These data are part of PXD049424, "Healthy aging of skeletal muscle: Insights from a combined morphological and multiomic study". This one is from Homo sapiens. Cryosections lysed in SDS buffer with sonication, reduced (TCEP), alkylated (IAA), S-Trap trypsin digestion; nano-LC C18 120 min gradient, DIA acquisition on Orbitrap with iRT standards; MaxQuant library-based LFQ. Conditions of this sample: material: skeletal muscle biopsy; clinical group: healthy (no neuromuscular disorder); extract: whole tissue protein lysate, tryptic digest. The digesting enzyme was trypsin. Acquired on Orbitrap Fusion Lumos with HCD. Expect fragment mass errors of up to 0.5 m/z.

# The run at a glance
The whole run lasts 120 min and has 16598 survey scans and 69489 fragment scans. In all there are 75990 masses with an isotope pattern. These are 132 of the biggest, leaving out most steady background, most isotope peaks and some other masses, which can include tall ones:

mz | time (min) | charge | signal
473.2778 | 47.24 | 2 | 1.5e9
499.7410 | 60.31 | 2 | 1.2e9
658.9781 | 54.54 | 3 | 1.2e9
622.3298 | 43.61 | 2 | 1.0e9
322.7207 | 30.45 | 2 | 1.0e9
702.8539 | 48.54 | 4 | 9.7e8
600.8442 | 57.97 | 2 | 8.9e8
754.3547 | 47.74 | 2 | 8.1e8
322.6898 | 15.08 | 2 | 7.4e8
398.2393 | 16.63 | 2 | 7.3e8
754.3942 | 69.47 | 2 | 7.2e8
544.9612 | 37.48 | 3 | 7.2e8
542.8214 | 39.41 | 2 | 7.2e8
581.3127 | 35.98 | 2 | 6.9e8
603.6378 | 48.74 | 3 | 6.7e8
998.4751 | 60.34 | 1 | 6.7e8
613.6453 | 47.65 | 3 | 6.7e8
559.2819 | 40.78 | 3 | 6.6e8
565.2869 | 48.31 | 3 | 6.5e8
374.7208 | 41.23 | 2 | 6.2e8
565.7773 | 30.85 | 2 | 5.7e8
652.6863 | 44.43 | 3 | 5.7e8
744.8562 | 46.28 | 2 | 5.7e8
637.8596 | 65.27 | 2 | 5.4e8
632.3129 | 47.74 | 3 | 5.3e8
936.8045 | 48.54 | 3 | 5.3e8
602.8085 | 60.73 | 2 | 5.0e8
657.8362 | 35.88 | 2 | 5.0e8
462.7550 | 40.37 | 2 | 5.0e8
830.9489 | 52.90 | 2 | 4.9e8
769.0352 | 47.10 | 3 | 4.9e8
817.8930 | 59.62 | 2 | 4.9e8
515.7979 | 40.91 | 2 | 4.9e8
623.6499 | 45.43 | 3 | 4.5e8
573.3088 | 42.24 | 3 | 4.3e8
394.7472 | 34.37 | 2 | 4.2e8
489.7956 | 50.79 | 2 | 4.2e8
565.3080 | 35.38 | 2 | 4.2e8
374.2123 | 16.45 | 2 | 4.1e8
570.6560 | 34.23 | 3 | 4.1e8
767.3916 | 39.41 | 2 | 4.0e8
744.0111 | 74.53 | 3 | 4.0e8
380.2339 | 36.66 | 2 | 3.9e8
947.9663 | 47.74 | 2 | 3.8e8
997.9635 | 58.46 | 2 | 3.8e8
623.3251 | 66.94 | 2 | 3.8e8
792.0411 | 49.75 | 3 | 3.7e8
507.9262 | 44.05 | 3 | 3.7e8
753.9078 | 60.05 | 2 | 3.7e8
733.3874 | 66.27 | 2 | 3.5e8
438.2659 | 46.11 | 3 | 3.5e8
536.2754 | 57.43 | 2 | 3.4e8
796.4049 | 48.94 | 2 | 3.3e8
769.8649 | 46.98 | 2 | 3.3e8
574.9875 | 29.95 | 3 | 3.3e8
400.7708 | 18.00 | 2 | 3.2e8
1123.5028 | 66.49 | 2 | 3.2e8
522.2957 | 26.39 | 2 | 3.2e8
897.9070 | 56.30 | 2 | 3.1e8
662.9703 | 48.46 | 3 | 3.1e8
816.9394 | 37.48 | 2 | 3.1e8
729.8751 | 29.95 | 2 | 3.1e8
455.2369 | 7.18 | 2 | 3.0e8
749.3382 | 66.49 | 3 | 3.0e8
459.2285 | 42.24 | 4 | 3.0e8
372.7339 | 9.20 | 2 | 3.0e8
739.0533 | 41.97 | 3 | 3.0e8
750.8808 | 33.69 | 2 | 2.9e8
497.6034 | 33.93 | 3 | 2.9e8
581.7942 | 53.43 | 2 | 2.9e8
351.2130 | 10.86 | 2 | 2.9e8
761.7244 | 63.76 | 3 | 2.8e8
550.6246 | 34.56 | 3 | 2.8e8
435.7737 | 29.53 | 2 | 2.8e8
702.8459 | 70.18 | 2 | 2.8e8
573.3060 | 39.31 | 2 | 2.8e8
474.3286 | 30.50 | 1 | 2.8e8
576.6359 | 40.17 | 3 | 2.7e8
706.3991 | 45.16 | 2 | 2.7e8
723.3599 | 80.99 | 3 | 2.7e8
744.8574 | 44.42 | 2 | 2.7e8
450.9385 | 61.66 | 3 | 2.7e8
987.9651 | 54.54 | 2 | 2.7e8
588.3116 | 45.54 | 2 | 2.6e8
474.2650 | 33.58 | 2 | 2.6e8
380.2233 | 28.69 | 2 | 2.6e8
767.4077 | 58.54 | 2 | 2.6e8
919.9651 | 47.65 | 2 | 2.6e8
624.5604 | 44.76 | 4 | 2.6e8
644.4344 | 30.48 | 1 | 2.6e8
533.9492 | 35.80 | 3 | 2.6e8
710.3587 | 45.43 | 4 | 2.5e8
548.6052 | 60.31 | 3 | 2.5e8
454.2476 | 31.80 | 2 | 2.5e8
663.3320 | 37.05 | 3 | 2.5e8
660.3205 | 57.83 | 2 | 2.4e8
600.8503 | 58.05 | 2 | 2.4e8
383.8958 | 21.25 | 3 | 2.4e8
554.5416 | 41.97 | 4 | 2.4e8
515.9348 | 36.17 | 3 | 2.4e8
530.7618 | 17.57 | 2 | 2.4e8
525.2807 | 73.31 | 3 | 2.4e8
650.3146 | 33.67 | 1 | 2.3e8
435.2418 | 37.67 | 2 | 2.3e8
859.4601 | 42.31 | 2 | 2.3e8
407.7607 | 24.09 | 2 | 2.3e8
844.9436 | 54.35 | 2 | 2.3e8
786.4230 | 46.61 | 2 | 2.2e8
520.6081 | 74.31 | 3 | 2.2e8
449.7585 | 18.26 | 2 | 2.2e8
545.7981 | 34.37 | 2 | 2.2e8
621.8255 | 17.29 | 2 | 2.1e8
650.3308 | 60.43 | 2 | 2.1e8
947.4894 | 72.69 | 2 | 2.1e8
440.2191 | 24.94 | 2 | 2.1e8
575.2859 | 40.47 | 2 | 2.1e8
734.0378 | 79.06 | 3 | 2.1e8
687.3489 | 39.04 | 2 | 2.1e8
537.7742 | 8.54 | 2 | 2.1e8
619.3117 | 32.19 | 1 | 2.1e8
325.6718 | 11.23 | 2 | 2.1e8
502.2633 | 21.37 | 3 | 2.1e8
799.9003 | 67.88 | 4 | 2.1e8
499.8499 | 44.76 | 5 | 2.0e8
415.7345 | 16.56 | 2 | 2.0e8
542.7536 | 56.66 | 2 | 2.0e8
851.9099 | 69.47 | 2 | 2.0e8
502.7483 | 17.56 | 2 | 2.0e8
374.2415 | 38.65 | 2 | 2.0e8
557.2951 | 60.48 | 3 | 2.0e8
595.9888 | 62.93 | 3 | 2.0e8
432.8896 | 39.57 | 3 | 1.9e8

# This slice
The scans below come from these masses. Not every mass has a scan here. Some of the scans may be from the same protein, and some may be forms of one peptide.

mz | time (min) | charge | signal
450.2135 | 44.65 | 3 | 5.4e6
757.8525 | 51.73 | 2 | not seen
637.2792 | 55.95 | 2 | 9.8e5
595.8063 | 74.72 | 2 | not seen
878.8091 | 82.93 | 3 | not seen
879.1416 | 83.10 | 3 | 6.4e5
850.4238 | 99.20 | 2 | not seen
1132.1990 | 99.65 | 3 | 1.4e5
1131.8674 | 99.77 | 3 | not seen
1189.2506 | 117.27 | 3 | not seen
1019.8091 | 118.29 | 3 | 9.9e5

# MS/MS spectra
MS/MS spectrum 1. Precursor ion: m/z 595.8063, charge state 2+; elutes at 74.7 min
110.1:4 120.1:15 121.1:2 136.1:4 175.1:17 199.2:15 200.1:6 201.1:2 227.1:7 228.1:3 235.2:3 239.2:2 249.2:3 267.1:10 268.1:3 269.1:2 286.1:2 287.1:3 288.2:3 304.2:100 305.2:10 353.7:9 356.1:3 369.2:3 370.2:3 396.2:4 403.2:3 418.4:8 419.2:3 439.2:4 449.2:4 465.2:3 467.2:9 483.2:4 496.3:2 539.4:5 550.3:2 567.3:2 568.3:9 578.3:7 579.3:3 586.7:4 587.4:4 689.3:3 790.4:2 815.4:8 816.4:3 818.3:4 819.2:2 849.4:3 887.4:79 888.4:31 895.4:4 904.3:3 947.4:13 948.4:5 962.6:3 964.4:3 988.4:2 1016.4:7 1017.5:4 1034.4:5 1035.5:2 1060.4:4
Sequences that fit: none found

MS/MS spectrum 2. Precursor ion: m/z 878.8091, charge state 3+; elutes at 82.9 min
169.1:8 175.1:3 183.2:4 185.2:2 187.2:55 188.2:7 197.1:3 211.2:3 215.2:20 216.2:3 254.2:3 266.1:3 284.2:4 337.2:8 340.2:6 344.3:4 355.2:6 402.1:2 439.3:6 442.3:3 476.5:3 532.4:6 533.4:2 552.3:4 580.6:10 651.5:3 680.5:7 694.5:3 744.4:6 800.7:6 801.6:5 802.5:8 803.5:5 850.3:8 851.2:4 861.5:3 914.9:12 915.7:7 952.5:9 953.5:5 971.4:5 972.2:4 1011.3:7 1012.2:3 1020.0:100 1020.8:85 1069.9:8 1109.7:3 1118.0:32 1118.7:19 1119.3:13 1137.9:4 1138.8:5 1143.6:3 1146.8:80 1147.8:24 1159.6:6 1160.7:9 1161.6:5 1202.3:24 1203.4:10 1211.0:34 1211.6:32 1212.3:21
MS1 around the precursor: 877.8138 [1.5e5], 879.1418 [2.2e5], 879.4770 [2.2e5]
Sequences that fit:
#1 TLEGPVPLEVIVIDQNDNRPIFR	fairly confident
Source protein: Cadherin-13 (CDH13, P55290)
Peak labels:
ion	m/z
y1	175.1
y4	532.4
y6	802.5
y9	1159.6
y9 2+	580.6
y13 2+	800.7
y14 2+	850.3
y15 2+	914.9
y17 2+	1020.0
y19 2+	1118.0
y21 2+	1211.0
b2	215.2
b3	344.3
b2-H2O	197.1
a2	187.2
y4 13C	533.4
y6 13C	803.5

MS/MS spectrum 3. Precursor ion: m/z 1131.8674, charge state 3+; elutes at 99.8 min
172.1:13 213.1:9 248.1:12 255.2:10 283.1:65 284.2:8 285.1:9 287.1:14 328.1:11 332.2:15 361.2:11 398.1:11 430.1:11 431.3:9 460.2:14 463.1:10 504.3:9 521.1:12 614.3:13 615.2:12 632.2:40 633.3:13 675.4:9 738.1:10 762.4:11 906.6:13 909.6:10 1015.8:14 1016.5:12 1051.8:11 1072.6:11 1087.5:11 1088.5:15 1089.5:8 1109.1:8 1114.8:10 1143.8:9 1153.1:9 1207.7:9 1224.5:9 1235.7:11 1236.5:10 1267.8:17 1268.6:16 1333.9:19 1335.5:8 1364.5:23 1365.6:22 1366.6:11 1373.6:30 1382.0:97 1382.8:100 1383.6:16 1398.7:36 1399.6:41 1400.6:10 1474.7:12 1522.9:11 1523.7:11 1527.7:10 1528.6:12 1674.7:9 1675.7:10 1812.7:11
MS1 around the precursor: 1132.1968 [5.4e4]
Sequences that fit:
#1 FSDPGQPMSFVLEFHFEPNDYFTNSVLTK	confident
Source protein: Nucleosome assembly protein 1-like 4 (NAP1L4, Q99733)
Peak labels:
ion	m/z
y2	248.1
y3	361.2
y4	460.2
y7	762.4
y8	909.6
y9	1072.6
y12	1398.7
y13	1527.7
y14	1674.7
y15 2+	906.6
y20 2+	1224.5
y21 2+	1267.8
y23 2+	1382.0
y25 2+	1474.7
y26 2+	1522.9
y26 3+	1015.8
b5	504.3
b6	632.2
b3-H2O	332.2
b6-H2O	614.3
b6 13C	633.3
y13 13C	1528.6
y14 13C	1675.7

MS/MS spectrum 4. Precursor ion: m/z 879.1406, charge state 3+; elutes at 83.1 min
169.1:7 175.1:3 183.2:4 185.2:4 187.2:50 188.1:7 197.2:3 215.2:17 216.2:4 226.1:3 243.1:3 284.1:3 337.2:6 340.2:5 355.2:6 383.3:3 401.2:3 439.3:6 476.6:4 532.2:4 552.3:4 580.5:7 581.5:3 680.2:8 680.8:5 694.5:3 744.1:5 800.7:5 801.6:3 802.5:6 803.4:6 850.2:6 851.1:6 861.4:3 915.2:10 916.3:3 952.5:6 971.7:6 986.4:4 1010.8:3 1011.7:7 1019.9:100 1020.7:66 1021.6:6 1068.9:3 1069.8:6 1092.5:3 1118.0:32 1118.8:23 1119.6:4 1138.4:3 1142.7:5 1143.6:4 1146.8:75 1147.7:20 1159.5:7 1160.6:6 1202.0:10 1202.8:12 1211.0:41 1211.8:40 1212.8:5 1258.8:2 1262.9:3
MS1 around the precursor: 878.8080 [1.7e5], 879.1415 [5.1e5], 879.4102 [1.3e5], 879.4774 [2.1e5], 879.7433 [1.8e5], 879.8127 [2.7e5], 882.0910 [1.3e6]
Sequences that fit:
#1 TLEGPVPLEVIVIDQNDN[Deamidated]RPIFR	doubtful
#2 TLEGPVPLEVIVIDQN[Deamidated]DNRPIFR	doubtful
#3 TLEGPVPLEVIVIDQ[Deamidated]NDNRPIFR	doubtful
Localization is not certain.
Source protein: Cadherin-13 (CDH13, P55290)
Peak labels, assuming the first:
ion	m/z
y1	175.1
y4	532.2
y15 2+	915.2
y16 2+	971.7
y17 2+	1019.9
y18 2+	1069.8
y19 2+	1118.0
y20 2+	1146.8
y21 2+	1211.0
b2	215.2
b4	401.2
b7	694.5
y21-H2O 2+	1202.0
b2-H2O	197.2
b4-H2O	383.3
a2	187.2

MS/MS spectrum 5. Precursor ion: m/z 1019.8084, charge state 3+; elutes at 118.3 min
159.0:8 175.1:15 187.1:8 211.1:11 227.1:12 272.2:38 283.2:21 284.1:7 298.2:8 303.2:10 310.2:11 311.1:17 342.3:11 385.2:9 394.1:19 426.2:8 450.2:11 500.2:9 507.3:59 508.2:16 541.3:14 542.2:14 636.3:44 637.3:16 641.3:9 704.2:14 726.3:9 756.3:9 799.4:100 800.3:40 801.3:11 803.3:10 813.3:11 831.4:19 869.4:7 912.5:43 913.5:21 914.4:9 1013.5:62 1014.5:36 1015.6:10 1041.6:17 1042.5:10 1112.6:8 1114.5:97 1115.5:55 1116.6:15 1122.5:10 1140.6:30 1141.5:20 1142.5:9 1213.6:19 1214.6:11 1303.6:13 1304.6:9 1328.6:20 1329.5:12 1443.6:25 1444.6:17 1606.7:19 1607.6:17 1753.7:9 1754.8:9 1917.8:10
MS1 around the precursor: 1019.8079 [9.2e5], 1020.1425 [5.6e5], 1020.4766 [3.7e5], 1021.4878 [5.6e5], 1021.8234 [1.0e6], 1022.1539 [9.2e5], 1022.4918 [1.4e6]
Sequences that fit:
#1 SALLDSDEPLVYFYDDVTTLYEGFQR at M+1	leaning
Source protein: Long-chain-fatty-acid--CoA ligase 1 (ACSL1, P33121), if the peptide is right
Peak labels:
ion	m/z
y1	175.1
y2	303.2
y3	450.2
y4	507.3
y5	636.3
y6	799.4
y7	912.5
y8	1013.5
y9	1114.5
y10	1213.6
y11	1328.6
y12	1443.6
y13	1606.7
y14	1753.7
b2	159.0
b3	272.2
b4	385.2
b5	500.2
b8	831.4
b10	1041.6
b11	1140.6
b12	1303.6
b13 2+	726.3
y14-NH3 2+	869.4
b8-H2O	813.3
b11-H2O	1122.5
a11	1112.6
y4 13C	508.2
y5 13C	637.3
y6 13C	800.3
y7 13C	913.5
y8 13C	1014.5
b10 13C	1042.5
y9 13C	1115.5
b11 13C	1141.5
y10 13C	1214.6
b12 13C	1304.6
y11 13C	1329.5
y12 13C	1444.6
y13 13C	1607.6
y14 13C	1754.8

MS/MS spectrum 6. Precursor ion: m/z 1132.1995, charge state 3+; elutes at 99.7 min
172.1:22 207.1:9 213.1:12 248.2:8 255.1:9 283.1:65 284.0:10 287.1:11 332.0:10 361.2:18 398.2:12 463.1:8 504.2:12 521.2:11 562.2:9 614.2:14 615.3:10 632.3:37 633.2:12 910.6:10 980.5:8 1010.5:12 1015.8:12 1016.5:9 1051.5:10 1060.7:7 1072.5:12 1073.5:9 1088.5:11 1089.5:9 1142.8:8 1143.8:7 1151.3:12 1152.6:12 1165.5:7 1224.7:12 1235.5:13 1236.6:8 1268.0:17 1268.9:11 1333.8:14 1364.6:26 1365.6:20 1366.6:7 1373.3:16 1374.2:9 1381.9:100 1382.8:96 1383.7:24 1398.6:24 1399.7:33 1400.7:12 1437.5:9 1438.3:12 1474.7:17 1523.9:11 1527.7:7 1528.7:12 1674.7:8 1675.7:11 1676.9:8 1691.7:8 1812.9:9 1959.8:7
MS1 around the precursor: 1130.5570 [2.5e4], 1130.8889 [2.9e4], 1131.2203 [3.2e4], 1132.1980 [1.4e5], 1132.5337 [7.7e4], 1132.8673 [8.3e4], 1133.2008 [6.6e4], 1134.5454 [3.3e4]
Sequences that fit:
#1 FSDPGQPMSFVLEFHFEPNDYFTN[Deamidated]SVLTK	tentative
#2 FSDPGQPMSFVLEFHFEPN[Deamidated]DYFTNSVLTK	doubtful
Localization is not certain.
Source protein: Nucleosome assembly protein 1-like 4 (NAP1L4, Q99733), if the peptide is right
Peak labels, assuming the first:
ion	m/z
y2	248.2
y3	361.2
y8	910.6
y12	1399.7
y13	1528.7
y14	1675.7
y15	1812.9
y16	1959.8
y16 2+	980.5
y19 2+	1151.3
y20 2+	1224.7
y21 2+	1268.0
y22 2+	1333.8
y23 2+	1381.9
y25 2+	1474.7
y26 3+	1015.8
b5	504.2
b6	632.3
y19-NH3 2+	1142.8
y23-H2O 2+	1373.3
b6-H2O	614.2
b20-H2O 2+	1152.6
a2	207.1
a11	1165.5
b3-H2O or y6 2+	332.0
b6 13C	633.2
y12 13C	1400.7
y14 13C	1676.9

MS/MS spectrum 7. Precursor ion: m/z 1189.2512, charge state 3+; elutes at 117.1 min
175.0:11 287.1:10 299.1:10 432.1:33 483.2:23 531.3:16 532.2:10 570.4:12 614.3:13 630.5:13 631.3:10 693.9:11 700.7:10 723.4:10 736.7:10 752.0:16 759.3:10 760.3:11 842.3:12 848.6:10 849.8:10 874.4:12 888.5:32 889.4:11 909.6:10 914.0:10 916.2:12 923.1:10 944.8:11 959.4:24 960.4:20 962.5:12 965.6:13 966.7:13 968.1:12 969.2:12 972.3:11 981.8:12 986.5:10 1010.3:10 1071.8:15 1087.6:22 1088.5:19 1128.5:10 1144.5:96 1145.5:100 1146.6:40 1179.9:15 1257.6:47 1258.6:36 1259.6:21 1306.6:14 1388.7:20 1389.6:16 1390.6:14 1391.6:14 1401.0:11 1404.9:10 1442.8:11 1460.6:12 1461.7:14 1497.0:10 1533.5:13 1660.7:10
Sequences that fit:
#1 ASGATILSTLANLEGEETFEAAMLGQ[Deamidated]AEEVVQER	leaning
#2 ASGATILSTLANLEGEETFEAAMLGQAEEVVQER at M+1	doubtful
Source protein: T-complex protein 1 subunit alpha (TCP1, P17987)
Peak labels, assuming the first:
ion	m/z
y1	175.0
y3	432.1
y4	531.3
y5	630.5
y6	759.3
y7	888.5
y8	959.4
y9	1088.5
y10	1145.5
y11	1258.6
y12	1389.6
y13	1460.6
y15	1660.7
y28 2+	1533.5
b4	287.1
b7	614.3
b11	986.5
y10-NH3	1128.5
b6-H2O	483.2
y7 13C	889.4
y10 13C	1146.6
y11 13C	1259.6
y12 13C	1390.6

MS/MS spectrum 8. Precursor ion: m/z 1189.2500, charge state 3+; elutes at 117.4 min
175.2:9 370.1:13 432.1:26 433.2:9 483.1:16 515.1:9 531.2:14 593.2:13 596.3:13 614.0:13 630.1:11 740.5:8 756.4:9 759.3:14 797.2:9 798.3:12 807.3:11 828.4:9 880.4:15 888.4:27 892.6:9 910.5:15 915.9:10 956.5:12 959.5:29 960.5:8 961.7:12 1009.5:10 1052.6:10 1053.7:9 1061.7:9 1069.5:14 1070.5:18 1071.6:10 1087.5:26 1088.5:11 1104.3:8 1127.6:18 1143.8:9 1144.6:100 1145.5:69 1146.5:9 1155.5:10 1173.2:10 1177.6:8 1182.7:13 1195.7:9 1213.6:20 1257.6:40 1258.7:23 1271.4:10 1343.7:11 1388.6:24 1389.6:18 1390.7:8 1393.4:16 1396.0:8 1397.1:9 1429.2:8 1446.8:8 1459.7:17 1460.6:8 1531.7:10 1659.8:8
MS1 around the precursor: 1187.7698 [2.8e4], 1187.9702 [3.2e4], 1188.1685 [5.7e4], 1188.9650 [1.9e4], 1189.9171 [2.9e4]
Sequences that fit:
#1 ASGATILSTLANLEGEETFEAAMLGQAEEVVQER at M+1	fairly confident
Source protein: T-complex protein 1 subunit alpha (TCP1, P17987)
Peak labels:
ion	m/z
y1	175.2
y3	432.1
y4	531.2
y6	759.3
y7	888.4
y8	959.5
y9	1087.5
y10	1144.6
y11	1257.6
y12	1388.6
y13	1459.7
y15	1659.8
b13	1213.6
y9-H2O	1069.5
y9-NH3	1070.5
y10-NH3	1127.6
b5-H2O	370.1
b7-H2O	596.3
b13-H2O	1195.7
y3 13C	433.2
y8 13C	960.5
y9-NH3 13C	1071.6
y9 13C	1088.5
y10 13C	1145.5
y11 13C	1258.7
y12 13C	1389.6
y13 13C	1460.6

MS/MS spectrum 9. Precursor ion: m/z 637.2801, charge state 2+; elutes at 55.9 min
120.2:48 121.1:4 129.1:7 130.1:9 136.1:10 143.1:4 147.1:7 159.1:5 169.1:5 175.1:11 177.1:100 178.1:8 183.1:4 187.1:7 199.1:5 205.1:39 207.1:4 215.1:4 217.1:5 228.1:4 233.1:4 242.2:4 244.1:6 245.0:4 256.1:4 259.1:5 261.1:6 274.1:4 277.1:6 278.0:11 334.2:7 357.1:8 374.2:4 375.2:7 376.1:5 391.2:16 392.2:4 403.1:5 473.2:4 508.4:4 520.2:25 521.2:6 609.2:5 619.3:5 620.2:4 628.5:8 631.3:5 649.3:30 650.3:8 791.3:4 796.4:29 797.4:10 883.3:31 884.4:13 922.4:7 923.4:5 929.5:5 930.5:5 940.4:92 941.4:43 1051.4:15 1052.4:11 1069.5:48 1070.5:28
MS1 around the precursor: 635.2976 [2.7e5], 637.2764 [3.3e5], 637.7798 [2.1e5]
Sequences that fit:
#1 GFEGSFEELCR	confident
Source protein: Long-chain-fatty-acid--CoA ligase 1 (ACSL1, P33121)
Peak labels:
ion	m/z
y1	175.1
y2	278.0
y4	520.2
y5	649.3
y6	796.4
y7	883.3
y8	940.4
y9	1069.5
b2	205.1
b3	334.2
y2-NH3	261.1
y5-H2O	631.3
y8-H2O	922.4
y9-H2O	1051.4
b2-H2O	187.1
a2	177.1
y3 or b4	391.2
precursor-H2O 2+	628.5
immonium F	120.2
y4 13C	521.2
y5 13C	650.3
y6 13C	797.4
y7 13C	884.4
y8 13C	941.4
y9 13C	1070.5

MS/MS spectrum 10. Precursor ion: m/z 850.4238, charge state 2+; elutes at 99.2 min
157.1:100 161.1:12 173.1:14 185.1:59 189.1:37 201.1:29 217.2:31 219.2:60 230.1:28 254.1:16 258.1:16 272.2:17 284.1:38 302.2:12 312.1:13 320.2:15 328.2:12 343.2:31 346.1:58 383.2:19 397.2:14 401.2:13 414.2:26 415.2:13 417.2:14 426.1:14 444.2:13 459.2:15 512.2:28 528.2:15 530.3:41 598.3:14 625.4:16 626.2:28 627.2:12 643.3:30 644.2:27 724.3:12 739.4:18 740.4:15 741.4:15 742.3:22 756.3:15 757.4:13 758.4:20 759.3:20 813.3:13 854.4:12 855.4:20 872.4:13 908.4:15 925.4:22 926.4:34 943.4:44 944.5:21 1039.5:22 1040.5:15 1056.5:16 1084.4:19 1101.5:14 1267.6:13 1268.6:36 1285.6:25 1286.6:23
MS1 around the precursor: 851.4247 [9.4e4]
Sequences that fit:
#1 AISEELDNALND[Dehydrated]ITSL	tentative
#2 AISEELDNALNDIT[Dehydrated]SL	doubtful
Localization is not certain.
Source protein: Tropomyosin beta chain (TPM2, P07951), if the peptide is right
Peak labels, assuming the first:
ion	m/z
y2	219.2
y3	320.2
b2	185.1
b3	272.2
b4	401.2
b6	643.3
b7	758.4
b8	872.4
b9	943.4
b10	1056.5
b12	1267.6
y2-H2O	201.1
y3-H2O	302.2
y7-H2O	739.4
b3-H2O	254.1
b4-H2O	383.2
b5-H2O	512.2
b6-H2O	625.4
b8-H2O	854.4
b8-NH3	855.4
b9-H2O	925.4
b9-NH3	926.4
a2	157.1
y5 or b5	530.3
b10-NH3 or y10-H2O	1039.5
b9 13C	944.5

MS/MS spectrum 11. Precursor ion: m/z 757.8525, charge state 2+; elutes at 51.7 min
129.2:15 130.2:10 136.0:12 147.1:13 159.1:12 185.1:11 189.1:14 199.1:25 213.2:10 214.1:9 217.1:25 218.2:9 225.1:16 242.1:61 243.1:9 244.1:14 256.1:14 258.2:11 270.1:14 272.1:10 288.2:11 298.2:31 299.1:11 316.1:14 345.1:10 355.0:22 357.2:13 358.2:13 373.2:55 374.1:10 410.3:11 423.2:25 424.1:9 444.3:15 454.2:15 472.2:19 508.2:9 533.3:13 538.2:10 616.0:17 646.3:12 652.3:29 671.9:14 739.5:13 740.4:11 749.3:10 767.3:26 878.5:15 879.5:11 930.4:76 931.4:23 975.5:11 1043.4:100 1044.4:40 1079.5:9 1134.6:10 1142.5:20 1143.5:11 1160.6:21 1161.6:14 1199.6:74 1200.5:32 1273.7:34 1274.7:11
Sequences that fit:
#1 DTVGVIYDNDFEK	confident
Source protein: Protein phosphatase 1 regulatory subunit 3A (PPP1R3A, Q16821)
Peak labels:
ion	m/z
y1	147.1
y3	423.2
y4	538.2
y5	652.3
y6	767.3
y7	930.4
y8	1043.4
y9	1142.5
y10	1199.6
b2	217.1
b3	316.1
b4	373.2
b5	472.2
y1-H2O	129.2
y2-H2O	258.2
b2-H2O	199.1
b3-H2O	298.2
b5-H2O	454.2
a2	189.1
a3	288.2
a4	345.1
a5	444.3
immonium Y	136.0
b4 13C	374.1
y3 13C	424.1
y7 13C	931.4
y8 13C	1044.4
y9 13C	1143.5
y10 13C	1200.5

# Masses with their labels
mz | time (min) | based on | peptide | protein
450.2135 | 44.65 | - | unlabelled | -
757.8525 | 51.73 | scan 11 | DTVGVIYDNDFEK | PPP1R3A
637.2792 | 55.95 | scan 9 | GFEGSFEELCR | ACSL1
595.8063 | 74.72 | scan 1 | unlabelled | -
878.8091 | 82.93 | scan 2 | TLEGPVPLEVIVIDQNDNRPIFR | CDH13
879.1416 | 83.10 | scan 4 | TLEGPVPLEVIVIDQNDN[Deamidated]RPIFR (site uncertain) | CDH13
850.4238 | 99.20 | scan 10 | AISEELDNALND[Dehydrated]ITSL (only a guess) | TPM2, if the peptide is right
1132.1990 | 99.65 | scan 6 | FSDPGQPMSFVLEFHFEPNDYFTN[Deamidated]SVLTK (only a guess) | NAP1L4, if the peptide is right
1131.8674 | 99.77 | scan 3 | FSDPGQPMSFVLEFHFEPNDYFTNSVLTK | NAP1L4
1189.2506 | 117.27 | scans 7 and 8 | ASGATILSTLANLEGEETFEAAMLGQAEEVVQER at M+1 | TCP1
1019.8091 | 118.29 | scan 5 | SALLDSDEPLVYFYDDVTTLYEGFQR at M+1 (uncertain) | ACSL1, if the peptide is right